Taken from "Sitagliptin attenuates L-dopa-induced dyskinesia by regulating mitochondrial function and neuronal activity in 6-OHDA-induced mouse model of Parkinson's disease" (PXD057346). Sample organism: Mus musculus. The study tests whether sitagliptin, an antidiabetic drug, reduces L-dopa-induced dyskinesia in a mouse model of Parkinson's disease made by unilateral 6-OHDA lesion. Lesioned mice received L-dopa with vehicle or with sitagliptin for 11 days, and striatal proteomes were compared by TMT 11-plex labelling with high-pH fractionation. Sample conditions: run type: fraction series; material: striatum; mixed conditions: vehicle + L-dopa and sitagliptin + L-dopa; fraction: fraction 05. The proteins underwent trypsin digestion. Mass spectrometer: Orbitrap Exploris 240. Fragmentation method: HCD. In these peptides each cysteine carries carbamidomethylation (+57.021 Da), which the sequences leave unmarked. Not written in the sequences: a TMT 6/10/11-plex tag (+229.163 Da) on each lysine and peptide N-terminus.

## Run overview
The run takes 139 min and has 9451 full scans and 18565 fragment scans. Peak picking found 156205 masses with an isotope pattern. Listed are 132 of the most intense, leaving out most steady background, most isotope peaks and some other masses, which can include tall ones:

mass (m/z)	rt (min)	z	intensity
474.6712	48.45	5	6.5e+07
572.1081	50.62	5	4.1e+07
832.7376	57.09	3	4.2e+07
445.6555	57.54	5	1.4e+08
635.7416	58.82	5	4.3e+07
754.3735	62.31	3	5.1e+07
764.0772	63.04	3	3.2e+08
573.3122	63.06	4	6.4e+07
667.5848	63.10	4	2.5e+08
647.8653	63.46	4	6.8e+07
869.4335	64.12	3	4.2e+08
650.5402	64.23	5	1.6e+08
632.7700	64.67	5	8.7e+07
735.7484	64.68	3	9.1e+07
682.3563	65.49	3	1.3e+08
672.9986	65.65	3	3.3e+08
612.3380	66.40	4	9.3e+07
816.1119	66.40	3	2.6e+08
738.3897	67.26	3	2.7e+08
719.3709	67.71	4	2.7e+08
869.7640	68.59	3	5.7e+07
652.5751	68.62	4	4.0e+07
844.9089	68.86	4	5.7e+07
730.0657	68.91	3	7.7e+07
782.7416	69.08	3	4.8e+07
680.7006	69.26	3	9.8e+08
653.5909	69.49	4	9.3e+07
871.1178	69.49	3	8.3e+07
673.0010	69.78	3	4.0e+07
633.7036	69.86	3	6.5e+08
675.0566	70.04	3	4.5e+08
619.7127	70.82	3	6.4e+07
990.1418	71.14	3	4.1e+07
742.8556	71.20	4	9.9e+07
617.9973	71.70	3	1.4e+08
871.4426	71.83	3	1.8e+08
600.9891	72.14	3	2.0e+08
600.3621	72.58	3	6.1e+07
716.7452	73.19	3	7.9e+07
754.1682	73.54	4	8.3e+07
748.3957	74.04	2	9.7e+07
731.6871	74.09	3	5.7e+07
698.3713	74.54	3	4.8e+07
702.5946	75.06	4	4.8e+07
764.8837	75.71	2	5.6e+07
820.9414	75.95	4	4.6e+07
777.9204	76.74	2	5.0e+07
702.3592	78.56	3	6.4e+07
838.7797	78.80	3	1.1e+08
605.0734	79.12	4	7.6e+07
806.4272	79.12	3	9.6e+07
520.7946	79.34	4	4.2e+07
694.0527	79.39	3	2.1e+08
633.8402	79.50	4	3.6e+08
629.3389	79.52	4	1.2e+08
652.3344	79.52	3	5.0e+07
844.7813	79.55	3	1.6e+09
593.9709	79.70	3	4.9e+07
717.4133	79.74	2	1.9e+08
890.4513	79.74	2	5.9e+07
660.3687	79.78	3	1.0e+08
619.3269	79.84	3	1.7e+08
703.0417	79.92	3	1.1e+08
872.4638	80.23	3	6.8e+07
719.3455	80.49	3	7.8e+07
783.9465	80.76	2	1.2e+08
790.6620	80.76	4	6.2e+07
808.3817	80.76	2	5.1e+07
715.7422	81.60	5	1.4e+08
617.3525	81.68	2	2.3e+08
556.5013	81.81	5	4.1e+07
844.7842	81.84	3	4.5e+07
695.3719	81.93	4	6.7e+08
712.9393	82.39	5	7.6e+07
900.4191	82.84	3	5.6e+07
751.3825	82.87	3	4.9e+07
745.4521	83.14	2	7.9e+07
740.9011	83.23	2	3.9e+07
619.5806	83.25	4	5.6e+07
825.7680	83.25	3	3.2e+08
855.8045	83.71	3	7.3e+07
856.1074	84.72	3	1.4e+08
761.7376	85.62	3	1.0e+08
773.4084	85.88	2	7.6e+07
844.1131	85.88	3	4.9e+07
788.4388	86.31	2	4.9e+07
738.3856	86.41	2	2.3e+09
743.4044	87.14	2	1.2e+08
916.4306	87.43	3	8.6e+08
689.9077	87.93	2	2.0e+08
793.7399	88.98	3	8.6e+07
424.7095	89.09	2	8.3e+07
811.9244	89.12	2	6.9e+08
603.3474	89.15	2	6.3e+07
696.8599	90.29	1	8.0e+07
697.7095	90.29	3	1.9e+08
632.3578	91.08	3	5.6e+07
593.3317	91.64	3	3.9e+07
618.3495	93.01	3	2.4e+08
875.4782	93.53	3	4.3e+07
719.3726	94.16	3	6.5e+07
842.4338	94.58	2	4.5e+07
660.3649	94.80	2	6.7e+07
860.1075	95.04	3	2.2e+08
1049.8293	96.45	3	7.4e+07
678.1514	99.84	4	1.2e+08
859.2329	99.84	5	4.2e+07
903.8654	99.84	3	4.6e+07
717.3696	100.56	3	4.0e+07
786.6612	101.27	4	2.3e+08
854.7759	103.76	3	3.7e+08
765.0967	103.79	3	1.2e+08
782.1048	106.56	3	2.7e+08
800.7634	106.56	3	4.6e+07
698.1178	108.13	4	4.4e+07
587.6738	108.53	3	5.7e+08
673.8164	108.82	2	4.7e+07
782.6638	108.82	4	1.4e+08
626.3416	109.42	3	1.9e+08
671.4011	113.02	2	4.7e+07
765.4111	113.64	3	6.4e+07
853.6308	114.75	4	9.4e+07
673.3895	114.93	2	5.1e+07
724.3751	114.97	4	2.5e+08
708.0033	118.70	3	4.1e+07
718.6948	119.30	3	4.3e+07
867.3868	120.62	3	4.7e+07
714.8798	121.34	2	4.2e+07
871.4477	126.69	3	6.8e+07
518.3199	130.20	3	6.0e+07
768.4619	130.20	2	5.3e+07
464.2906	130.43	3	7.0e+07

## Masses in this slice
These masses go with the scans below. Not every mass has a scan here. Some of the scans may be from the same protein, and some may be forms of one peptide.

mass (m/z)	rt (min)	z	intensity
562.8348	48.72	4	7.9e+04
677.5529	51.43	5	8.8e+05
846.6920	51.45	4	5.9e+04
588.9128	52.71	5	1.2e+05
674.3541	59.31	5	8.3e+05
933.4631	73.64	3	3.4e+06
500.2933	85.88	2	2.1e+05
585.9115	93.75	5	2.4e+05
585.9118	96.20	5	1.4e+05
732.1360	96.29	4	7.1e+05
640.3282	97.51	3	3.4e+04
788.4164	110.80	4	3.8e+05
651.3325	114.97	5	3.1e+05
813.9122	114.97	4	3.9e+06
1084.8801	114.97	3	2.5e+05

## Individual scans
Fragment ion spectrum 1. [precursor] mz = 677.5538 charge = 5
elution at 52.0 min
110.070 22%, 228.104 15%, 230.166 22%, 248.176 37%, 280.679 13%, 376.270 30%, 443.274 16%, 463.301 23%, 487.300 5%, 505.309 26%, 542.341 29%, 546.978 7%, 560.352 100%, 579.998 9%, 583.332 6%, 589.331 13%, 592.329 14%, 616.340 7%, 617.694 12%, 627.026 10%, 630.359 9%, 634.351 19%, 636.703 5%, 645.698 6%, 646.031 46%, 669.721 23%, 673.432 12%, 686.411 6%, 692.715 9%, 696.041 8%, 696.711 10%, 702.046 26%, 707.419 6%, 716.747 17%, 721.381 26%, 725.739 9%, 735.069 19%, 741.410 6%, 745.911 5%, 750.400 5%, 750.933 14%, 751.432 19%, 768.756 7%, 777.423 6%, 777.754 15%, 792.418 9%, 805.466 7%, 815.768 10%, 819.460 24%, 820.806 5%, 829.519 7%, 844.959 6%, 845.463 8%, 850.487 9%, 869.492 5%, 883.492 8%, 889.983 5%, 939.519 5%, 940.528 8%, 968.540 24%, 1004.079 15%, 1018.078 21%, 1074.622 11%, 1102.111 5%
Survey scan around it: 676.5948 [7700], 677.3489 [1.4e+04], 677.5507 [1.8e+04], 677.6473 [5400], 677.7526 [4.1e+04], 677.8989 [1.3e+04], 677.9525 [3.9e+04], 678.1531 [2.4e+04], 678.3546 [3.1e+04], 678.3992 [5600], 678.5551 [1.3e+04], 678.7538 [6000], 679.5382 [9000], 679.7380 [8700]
Peptide call: AAAVPVEFKEHHLSEVQNM(ox)ASEEK (very strong)
From: Isocitrate dehydrogenase [NAD] subunit, mitochondrial (Idh3b, Q91VA7)
Labelled peaks: 376.270 -> y(1) | 505.309 -> y(2) | 634.351 -> y(3) | 721.381 -> y(4) | 792.418 -> y(5) | 443.274 -> b(3) | 542.341 -> b(4) | 686.411 -> b(9)^2 | 750.933 -> b(10)^2 | 819.460 -> b(11)^2 | 592.329 -> b(12)^3 | 702.046 -> b(15)^3 | 735.069 -> b(16)^3 | 777.754 -> b(17)^3 | 815.768 -> b(18)^3 | 487.300 -> y(2)-H2O | 616.340 -> y(3)-H2O | 110.070 -> Imm-H | 230.166 -> whole tag | 751.432 -> b(10)^2 M+1

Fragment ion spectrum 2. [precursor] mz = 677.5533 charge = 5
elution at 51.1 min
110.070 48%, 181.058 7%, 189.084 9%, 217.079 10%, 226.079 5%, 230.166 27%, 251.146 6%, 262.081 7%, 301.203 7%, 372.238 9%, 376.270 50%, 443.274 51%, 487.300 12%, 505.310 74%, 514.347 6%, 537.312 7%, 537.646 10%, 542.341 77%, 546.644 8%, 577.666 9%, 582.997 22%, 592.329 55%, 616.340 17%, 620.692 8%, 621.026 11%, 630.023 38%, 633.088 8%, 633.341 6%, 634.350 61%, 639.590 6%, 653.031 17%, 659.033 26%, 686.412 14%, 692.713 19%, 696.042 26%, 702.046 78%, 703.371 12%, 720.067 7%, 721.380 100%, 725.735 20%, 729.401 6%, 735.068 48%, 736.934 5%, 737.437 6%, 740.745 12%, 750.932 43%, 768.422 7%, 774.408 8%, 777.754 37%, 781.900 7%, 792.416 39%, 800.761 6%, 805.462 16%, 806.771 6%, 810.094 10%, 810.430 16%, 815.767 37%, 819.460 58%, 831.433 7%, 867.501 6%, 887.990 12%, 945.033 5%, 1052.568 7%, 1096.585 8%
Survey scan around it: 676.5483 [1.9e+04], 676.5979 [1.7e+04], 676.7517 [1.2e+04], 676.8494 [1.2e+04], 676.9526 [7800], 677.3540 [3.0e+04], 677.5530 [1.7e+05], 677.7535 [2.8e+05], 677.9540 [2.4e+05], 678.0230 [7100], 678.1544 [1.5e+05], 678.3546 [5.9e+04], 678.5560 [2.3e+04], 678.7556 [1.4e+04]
The same precursor as scan 1. Shared peaks include scan 1's b(16)^3, b(17)^3, b(18)^3, y(1), y(2), y(3), y(4) and y(5).
Peptide call: AAAVPVEFKEHHLSEVQNM(ox)ASEEK (very strong)
From: Isocitrate dehydrogenase [NAD] subunit, mitochondrial (Idh3b, Q91VA7)
Labelled peaks: 376.270 -> y(1) | 505.310 -> y(2) | 634.350 -> y(3) | 721.380 -> y(4) | 792.416 -> y(5) | 301.203 -> b(1) | 372.238 -> b(2) | 443.274 -> b(3) | 542.341 -> b(4) | 867.501 -> b(7) | 686.412 -> b(9)^2 | 750.932 -> b(10)^2 | 819.460 -> b(11)^2 | 546.644 -> b(11)^3 | 887.990 -> b(12)^2 | 592.329 -> b(12)^3 | 630.023 -> b(13)^3 | 659.033 -> b(14)^3 | 1052.568 -> b(15)^2 | 702.046 -> b(15)^3 | 735.068 -> b(16)^3 | 777.754 -> b(17)^3 | 815.767 -> b(18)^3 | 487.300 -> y(2)-H2O | 616.340 -> y(3)-H2O | 703.371 -> y(4)-H2O | 774.408 -> y(5)-H2O | 514.347 -> a(4) | 189.084 -> internal-SE-CO | 217.079 -> internal-SE | 251.146 -> internal-HL | 262.081 -> internal-NM(ox) | 110.070 -> Imm-H | 230.166 -> whole tag

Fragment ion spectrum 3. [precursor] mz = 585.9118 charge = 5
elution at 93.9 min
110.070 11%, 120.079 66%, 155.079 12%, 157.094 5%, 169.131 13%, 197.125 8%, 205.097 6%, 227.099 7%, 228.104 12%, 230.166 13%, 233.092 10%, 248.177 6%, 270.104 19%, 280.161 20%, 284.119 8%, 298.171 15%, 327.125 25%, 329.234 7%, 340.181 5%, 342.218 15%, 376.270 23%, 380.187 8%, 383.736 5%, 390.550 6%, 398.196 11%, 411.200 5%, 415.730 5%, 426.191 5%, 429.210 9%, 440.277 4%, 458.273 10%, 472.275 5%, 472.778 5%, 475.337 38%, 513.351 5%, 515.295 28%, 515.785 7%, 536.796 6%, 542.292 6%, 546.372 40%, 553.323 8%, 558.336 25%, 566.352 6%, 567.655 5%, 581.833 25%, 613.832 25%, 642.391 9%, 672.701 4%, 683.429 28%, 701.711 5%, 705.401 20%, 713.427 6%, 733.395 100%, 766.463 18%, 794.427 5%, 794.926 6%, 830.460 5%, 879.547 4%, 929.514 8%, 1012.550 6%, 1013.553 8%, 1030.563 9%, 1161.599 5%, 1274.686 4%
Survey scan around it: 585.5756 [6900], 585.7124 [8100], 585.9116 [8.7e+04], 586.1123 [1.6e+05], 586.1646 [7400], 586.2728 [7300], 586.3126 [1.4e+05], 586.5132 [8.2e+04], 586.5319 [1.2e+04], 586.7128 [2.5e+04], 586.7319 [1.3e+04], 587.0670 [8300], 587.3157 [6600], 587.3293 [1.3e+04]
Peptide call: VEGAFPVTMLPGDGVGPELM(ox)HAVK (very strong)
From: Isocitrate dehydrogenase [NAD] subunit, mitochondrial (Idh3b, Q91VA7)
Labelled peaks: 376.270 -> y(1) | 475.337 -> y(2) | 546.372 -> y(3) | 683.429 -> y(4) | 342.218 -> y(4)^2 | 415.730 -> y(5)^2 | 472.275 -> y(6)^2 | 536.796 -> y(7)^2 | 390.550 -> y(8)^3 | 613.832 -> y(9)^2 | 329.234 -> b(1) | 458.273 -> b(2) | 515.295 -> b(3) | 733.395 -> b(5) | 929.514 -> b(7) | 1030.563 -> b(8) | 1161.599 -> b(9) | 1274.686 -> b(10) | 766.463 -> y(5)-CH4SO | 383.736 -> y(5)-CH4SO^2 | 879.547 -> y(6)-CH4SO | 440.277 -> y(6)-CH4SO^2 | 581.833 -> y(9)-CH4SO^2 | 1012.550 -> b(8)-H2O | 705.401 -> a(5) | 155.079 -> internal-PG | 157.094 -> internal-GV | 169.131 -> internal-PV-CO | 197.125 -> internal-PV | 205.097 -> internal-TM-CO | 227.099 -> internal-PE | 233.092 -> internal-TM | 270.104 -> internal-PGD | 280.161 -> internal-PVT-H2O | 284.119 -> internal-GPE | 298.171 -> internal-PVT | 327.125 -> internal-PGDG | 340.181 -> internal-PEL | 426.191 -> internal-PGDGV | 429.210 -> internal-PVTM | 542.292 -> internal-PVTML | 110.070 -> Imm-H | 120.079 -> Imm-F | 230.166 -> whole tag | 472.778 -> y(6)^2 M+1 | 1013.553 -> b(8)-H2O M+1

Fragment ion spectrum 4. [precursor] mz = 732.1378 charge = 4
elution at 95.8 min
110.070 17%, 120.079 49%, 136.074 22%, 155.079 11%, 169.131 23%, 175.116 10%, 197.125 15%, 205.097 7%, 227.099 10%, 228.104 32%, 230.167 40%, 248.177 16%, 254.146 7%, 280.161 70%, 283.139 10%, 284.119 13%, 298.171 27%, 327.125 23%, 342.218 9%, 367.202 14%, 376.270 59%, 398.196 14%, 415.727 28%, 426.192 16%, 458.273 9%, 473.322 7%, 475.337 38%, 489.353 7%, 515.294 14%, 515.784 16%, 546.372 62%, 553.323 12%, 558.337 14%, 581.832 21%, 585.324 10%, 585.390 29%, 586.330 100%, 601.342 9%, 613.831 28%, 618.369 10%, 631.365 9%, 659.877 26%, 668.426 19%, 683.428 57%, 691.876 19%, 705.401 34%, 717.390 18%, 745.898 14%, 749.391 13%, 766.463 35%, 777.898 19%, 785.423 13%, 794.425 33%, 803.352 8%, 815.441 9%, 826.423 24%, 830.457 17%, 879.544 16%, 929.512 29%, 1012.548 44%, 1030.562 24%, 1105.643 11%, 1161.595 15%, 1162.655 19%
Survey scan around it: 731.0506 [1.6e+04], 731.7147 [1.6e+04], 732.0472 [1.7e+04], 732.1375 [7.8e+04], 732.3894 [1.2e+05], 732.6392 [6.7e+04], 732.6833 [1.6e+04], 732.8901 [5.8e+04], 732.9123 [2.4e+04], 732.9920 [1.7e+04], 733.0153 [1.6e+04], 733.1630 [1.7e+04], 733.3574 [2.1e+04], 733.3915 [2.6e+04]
Same neutral mass as scan 3, in a different charge state, but 2 min later. Shared peaks include that scan's b(8), b(9), y(1), y(2), y(3), y(4), y(4)^2 and y(9)^2.
Peptide call: VEGAFPVTMLPGDGVGPELM(ox)HAVK (very strong)
From: Isocitrate dehydrogenase [NAD] subunit, mitochondrial (Idh3b, Q91VA7)
Labelled peaks: 376.270 -> y(1) | 475.337 -> y(2) | 546.372 -> y(3) | 683.428 -> y(4) | 342.218 -> y(4)^2 | 585.324 -> y(8)^2 | 613.831 -> y(9)^2 | 691.876 -> y(11)^2 | 749.391 -> y(12)^2 | 777.898 -> y(13)^2 | 826.423 -> y(14)^2 | 458.273 -> b(2) | 515.294 -> b(3) | 586.330 -> b(4) | 929.512 -> b(7) | 1030.562 -> b(8) | 1161.595 -> b(9) | 766.463 -> y(5)-CH4SO | 879.544 -> y(6)-CH4SO | 1105.643 -> y(8)-CH4SO | 553.323 -> y(8)-CH4SO^2 | 1162.655 -> y(9)-CH4SO | 581.832 -> y(9)-CH4SO^2 | 659.877 -> y(11)-CH4SO^2 | 717.390 -> y(12)-CH4SO^2 | 745.898 -> y(13)-CH4SO^2 | 794.425 -> y(14)-CH4SO^2 | 1012.548 -> b(8)-H2O | 558.337 -> a(4) | 155.079 -> internal-PG | 169.131 -> internal-PV-CO | 197.125 -> internal-PV | 227.099 -> internal-PE | 254.146 -> internal-VGP | 280.161 -> internal-PVT-H2O | 284.119 -> internal-GPE | 298.171 -> internal-PVT | 327.125 -> internal-PGDG | 426.192 -> internal-PGDGV | 110.070 -> Imm-H | 120.079 -> Imm-F | 230.167 -> whole tag

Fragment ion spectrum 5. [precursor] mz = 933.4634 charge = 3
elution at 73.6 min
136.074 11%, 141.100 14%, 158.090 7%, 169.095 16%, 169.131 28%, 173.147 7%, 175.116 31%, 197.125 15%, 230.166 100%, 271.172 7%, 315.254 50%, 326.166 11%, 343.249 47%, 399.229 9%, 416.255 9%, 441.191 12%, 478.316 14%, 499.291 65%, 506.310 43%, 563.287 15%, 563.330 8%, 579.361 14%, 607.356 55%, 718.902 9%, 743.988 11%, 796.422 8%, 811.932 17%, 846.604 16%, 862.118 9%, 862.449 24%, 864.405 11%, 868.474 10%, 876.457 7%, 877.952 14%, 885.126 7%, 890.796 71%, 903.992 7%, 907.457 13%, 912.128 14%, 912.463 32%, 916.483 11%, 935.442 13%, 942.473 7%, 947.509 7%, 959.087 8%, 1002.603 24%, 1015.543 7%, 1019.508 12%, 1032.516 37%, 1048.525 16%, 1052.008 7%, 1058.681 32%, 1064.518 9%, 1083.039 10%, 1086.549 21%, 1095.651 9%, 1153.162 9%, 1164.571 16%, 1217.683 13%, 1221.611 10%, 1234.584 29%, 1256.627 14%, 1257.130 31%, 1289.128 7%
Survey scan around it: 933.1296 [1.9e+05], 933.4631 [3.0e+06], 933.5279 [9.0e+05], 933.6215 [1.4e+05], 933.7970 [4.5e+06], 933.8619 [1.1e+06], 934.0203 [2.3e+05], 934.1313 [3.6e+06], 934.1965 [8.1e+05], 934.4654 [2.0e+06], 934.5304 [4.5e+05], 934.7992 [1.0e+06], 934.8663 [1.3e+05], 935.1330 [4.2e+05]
Peptide call: IYTPM(ox)EYKGELASYDM(ox)QLR (strong)
From: Isocitrate dehydrogenase [NAD] subunit, mitochondrial (Idh3b, Q91VA7)
Labelled peaks: 175.116 -> y(1) | 416.255 -> y(3) | 563.287 -> y(4) | 343.249 -> b(1) | 506.310 -> b(2) | 607.356 -> b(3) | 158.090 -> y(1)-NH3 | 271.172 -> y(2)-NH3 | 399.229 -> y(3)-NH3 | 499.291 -> y(4)-CH4SO | 864.405 -> y(7)-CH4SO | 935.442 -> y(8)-CH4SO | 1048.525 -> y(9)-CH4SO | 1234.584 -> y(11)-CH4SO | 916.483 -> b(6)-CH4SO | 315.254 -> a(1) | 478.316 -> a(2) | 579.361 -> a(3) | 912.128 -> parent-CH4SO^3 | 136.074 -> Imm-Y | 230.166 -> whole tag | 912.463 -> parent-CH4SO^3 M+1

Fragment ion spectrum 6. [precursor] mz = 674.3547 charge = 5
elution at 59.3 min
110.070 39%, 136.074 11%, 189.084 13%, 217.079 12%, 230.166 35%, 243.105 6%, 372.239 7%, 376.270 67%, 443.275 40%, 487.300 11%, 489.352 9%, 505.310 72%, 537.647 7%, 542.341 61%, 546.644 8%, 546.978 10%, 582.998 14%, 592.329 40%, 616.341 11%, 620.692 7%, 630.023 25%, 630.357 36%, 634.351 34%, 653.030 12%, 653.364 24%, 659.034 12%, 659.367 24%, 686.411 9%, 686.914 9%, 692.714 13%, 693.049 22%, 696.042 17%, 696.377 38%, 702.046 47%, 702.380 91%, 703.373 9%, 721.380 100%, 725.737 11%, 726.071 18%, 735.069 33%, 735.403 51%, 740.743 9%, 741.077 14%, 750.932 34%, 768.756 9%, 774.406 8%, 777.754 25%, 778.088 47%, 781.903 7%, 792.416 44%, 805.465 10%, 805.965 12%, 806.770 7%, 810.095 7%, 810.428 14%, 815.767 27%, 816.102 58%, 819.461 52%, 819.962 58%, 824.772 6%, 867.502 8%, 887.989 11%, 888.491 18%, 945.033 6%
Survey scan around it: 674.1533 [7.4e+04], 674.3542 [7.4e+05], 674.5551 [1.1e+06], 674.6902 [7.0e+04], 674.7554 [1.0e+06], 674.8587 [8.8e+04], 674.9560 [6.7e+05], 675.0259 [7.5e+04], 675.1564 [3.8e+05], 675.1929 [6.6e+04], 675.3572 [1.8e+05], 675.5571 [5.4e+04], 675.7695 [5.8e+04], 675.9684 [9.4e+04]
Compared with scan 2, this peptide measures about 15.99 Da lighter. Shared peaks include that scan's b(16)^3, b(17)^3, b(18)^3, y(1), y(2), y(3), y(4) and y(5).
Peptide call: AAAVPVEFKEHHLSEVQNMASEEK (very strong)
From: Isocitrate dehydrogenase [NAD] subunit, mitochondrial (Idh3b, Q91VA7)
Labelled peaks: 376.270 -> y(1) | 505.310 -> y(2) | 634.351 -> y(3) | 721.380 -> y(4) | 792.416 -> y(5) | 372.239 -> b(2) | 443.275 -> b(3) | 542.341 -> b(4) | 867.502 -> b(7) | 686.411 -> b(9)^2 | 750.932 -> b(10)^2 | 819.461 -> b(11)^2 | 546.644 -> b(11)^3 | 887.989 -> b(12)^2 | 592.329 -> b(12)^3 | 630.023 -> b(13)^3 | 659.034 -> b(14)^3 | 702.046 -> b(15)^3 | 735.069 -> b(16)^3 | 777.754 -> b(17)^3 | 815.767 -> b(18)^3 | 487.300 -> y(2)-H2O | 616.341 -> y(3)-H2O | 703.373 -> y(4)-H2O | 774.406 -> y(5)-H2O | 189.084 -> internal-SE-CO | 217.079 -> internal-SE | 243.105 -> internal-QN | 110.070 -> Imm-H | 230.166 -> whole tag | 546.978 -> b(11)^3 M+1 | 630.357 -> b(13)^3 M+1 | 659.367 -> b(14)^3 M+1 | 686.914 -> b(9)^2 M+1 | 702.380 -> b(15)^3 M+1 | 735.403 -> b(16)^3 M+1 | 778.088 -> b(17)^3 M+1 | 816.102 -> b(18)^3 M+1 | 819.962 -> b(11)^2 M+1 | 888.491 -> b(12)^2 M+1

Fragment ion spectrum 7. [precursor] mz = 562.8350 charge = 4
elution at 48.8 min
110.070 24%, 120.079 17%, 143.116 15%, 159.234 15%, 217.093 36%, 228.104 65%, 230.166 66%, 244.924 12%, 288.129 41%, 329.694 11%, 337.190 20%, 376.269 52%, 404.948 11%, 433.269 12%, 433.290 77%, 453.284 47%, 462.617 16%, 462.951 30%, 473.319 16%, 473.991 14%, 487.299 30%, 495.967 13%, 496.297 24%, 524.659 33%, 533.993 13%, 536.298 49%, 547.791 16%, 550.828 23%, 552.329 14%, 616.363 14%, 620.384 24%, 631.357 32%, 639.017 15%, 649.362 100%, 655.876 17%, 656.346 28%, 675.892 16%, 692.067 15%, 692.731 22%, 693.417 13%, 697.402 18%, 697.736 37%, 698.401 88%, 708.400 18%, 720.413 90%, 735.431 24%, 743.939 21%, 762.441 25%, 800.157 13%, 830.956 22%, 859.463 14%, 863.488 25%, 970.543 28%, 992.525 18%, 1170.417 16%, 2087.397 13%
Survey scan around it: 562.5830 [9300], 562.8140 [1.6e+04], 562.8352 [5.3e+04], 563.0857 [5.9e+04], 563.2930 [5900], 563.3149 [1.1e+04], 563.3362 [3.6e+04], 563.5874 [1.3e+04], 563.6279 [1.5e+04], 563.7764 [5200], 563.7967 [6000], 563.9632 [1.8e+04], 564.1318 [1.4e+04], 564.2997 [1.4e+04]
Peptide call: GRTELLKETISEGK (strong)
From: Myelin-oligodendrocyte glycoprotein (Mog, Q61885)
Labelled peaks: 376.269 -> y(1) | 433.290 -> y(2) | 649.362 -> y(4) | 762.441 -> y(5) | 863.488 -> y(6) | 992.525 -> y(7) | 337.190 -> b(4)^2 | 693.417 -> b(8)^2 | 462.617 -> b(8)^3 | 743.939 -> b(9)^2 | 496.297 -> b(9)^3 | 533.993 -> b(10)^3 | 656.346 -> b(4)-NH3 | 620.384 -> b(7)-NH3^2 | 735.431 -> b(9)-NH3^2 | 230.166 -> whole tag

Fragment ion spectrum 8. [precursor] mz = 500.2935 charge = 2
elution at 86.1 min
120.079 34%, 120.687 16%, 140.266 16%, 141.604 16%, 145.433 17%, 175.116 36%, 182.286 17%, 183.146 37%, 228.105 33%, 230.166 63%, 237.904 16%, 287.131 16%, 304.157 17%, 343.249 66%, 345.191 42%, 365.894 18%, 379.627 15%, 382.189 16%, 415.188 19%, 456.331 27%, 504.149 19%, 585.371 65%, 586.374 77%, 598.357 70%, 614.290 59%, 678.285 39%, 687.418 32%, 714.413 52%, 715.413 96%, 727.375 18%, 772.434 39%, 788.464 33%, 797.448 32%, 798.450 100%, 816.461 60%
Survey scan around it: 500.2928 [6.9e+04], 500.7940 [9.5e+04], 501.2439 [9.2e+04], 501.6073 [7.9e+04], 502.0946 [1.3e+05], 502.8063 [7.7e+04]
Peptide call: unassigned

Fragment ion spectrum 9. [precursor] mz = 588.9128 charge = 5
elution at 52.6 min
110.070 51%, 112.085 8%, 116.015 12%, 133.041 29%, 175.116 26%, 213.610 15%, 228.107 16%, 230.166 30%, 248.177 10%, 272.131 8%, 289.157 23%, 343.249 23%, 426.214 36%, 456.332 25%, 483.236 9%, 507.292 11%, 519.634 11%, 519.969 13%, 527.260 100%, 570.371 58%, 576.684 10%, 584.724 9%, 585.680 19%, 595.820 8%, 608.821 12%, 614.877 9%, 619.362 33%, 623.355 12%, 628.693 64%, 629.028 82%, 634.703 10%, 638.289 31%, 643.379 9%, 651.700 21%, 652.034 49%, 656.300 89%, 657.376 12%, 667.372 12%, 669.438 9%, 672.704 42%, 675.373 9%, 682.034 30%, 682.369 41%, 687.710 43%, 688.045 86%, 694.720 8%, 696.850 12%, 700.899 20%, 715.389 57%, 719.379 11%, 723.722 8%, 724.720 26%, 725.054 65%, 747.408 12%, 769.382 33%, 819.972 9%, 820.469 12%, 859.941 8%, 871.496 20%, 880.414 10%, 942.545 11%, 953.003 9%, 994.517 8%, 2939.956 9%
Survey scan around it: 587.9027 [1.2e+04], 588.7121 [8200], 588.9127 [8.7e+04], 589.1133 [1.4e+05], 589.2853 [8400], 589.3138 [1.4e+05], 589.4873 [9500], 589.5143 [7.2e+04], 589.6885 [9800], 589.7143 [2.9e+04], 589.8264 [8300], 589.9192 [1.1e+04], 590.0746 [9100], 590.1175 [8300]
Peptide call: ILNVSN(deam)KGDRVVECQLETHNR (very strong)
From: Serine/threonine-protein kinase WNK1 (Wnk1, P83741)
Labelled peaks: 175.116 -> y(1) | 289.157 -> y(2) | 426.214 -> y(3) | 213.610 -> y(3)^2 | 527.260 -> y(4) | 656.300 -> y(5) | 769.382 -> y(6) | 343.249 -> b(1) | 456.332 -> b(2) | 570.371 -> b(3) | 669.438 -> b(4) | 871.496 -> b(6) | 614.877 -> b(7)^2 | 700.899 -> b(9)^2 | 519.634 -> b(10)^3 | 585.680 -> b(12)^3 | 628.693 -> b(13)^3 | 682.034 -> b(14)^3 | 724.720 -> b(15)^3 | 272.131 -> y(2)-NH3 | 638.289 -> y(5)-H2O | 880.414 -> y(7)-NH3 | 819.972 -> b(11)-NH3^2 | 110.070 -> Imm-H | 112.085 -> Imm-R-NH3 | 133.041 -> Imm-C(cam) | 230.166 -> whole tag | 519.969 -> b(10)^3 M+1 | 629.028 -> b(13)^3 M+1 | 682.369 -> b(14)^3 M+1 | 725.054 -> b(15)^3 M+1 | 820.469 -> b(11)-NH3^2 M+1

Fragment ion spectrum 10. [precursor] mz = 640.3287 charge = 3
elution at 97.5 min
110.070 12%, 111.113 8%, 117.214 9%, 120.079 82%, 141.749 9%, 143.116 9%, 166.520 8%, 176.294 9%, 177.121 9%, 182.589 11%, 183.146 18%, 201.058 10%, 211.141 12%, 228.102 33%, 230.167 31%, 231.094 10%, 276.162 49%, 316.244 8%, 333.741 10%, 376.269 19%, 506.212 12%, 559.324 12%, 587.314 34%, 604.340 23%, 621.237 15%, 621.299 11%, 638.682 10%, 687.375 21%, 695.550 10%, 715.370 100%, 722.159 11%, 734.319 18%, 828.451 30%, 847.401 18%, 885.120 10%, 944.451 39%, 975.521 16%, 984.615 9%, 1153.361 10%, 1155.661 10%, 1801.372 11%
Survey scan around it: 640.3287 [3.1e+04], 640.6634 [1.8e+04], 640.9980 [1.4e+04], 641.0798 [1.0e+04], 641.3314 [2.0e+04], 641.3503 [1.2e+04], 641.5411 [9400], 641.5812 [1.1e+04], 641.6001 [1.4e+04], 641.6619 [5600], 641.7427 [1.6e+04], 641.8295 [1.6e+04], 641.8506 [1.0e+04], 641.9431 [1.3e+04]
Peptide call: VEEQLFPLIDDDTR (very strong)
From: RNA polymerase II subunit A C-terminal domain phosphatase (Ctdp1, Q7TSG2)
Labelled peaks: 276.162 -> y(2) | 506.212 -> y(4) | 621.237 -> y(5) | 734.319 -> y(6) | 847.401 -> y(7) | 944.451 -> y(8) | 587.314 -> b(3) | 715.370 -> b(4) | 828.451 -> b(5) | 975.521 -> b(6) | 559.324 -> a(3) | 687.375 -> a(4) | 183.146 -> internal-PL-CO | 211.141 -> internal-PL | 120.079 -> Imm-F | 230.167 -> whole tag

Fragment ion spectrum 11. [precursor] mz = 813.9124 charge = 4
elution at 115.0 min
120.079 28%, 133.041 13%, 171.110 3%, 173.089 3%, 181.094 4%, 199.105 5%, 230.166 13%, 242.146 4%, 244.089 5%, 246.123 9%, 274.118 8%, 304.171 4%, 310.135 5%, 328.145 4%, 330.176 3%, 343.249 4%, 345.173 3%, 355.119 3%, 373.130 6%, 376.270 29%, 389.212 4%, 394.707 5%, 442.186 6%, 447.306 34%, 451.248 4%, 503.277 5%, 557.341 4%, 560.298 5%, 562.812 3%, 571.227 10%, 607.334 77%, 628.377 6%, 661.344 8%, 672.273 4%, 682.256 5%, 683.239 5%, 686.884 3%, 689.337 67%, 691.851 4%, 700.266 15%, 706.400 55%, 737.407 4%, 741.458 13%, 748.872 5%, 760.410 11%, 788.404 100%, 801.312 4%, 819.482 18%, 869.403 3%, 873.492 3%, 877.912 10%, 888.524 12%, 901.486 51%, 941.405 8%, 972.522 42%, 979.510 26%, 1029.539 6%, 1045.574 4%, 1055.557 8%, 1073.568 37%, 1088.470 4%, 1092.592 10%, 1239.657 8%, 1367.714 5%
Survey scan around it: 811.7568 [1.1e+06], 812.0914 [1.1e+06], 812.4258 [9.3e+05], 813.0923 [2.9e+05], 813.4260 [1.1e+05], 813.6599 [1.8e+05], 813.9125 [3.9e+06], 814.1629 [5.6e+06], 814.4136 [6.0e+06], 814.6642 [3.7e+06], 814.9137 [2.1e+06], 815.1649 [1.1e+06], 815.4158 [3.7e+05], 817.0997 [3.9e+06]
Peptide call: LCGEVLATPTENEEIQFLCIVCAK (very strong)
From: FHF complex subunit HOOK interacting protein 2A (Fhip2a, Q8CDM8)
Labelled peaks: 376.270 -> y(1) | 447.306 -> y(2) | 607.334 -> y(3) | 304.171 -> y(3)^2 | 706.400 -> y(4) | 819.482 -> y(5) | 979.510 -> y(6) | 1092.592 -> y(7) | 1239.657 -> y(8) | 1367.714 -> y(9) | 343.249 -> b(1) | 503.277 -> b(2) | 560.298 -> b(3) | 689.337 -> b(4) | 788.404 -> b(5) | 901.486 -> b(6) | 972.522 -> b(7) | 1073.568 -> b(8) | 1055.557 -> b(8)-H2O | 661.344 -> a(4) | 760.410 -> a(5) | 873.492 -> a(6) | 1045.574 -> a(8) | 171.110 -> internal-TP-CO | 173.089 -> internal-AT | 181.094 -> internal-TP-H2O | 199.105 -> internal-TP | 242.146 -> internal-IQ | 244.089 -> internal-EN | 246.123 -> internal-LC-CO | 274.118 -> internal-LC | 310.135 -> internal-PTE-H2O | 328.145 -> internal-PTE | 355.119 -> internal-ENE-H2O | 373.130 -> internal-ENE | 389.212 -> internal-IQF | 442.186 -> internal-PTEN | 571.227 -> internal-PTENE | 700.266 -> internal-PTENEE | 120.079 -> Imm-F | 133.041 -> Imm-C(cam) | 230.166 -> whole tag

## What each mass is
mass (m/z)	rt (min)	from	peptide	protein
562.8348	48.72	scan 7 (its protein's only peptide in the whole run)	GRTELLKETISEGK	Mog (rests on one peptide)
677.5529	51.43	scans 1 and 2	AAAVPVEFKEHHLSEVQNM(ox)ASEEK	Idh3b
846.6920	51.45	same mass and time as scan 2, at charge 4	AAAVPVEFKEHHLSEVQNM(ox)ASEEK	Idh3b
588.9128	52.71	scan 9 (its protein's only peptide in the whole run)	ILNVSN(deam)KGDRVVECQLETHNR	Wnk1 (rests on one peptide)
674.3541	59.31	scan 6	AAAVPVEFKEHHLSEVQNMASEEK	Idh3b
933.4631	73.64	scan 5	IYTPM(ox)EYKGELASYDM(ox)QLR	Idh3b
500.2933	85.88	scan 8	no label	-
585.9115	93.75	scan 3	VEGAFPVTMLPGDGVGPELM(ox)HAVK	Idh3b
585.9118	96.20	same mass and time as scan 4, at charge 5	VEGAFPVTMLPGDGVGPELM(ox)HAVK	Idh3b
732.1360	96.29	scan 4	VEGAFPVTMLPGDGVGPELM(ox)HAVK	Idh3b
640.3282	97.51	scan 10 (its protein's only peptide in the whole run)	VEEQLFPLIDDDTR	Ctdp1 (rests on one peptide)
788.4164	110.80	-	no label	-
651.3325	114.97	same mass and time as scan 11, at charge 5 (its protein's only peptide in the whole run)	LCGEVLATPTENEEIQFLCIVCAK	Fhip2a (rests on one peptide)
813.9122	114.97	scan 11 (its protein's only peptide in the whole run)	LCGEVLATPTENEEIQFLCIVCAK	Fhip2a (rests on one peptide)
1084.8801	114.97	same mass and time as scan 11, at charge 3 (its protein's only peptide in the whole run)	LCGEVLATPTENEEIQFLCIVCAK	Fhip2a (rests on one peptide)

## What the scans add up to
- Scans 1, 2, 3, 4, 5 and 6: 3 peptides of Isocitrate dehydrogenase [NAD] subunit, mitochondrial (Idh3b, Q91VA7). These scans cover residues 44-67, 72-95 and 114-132 of its 384 residues.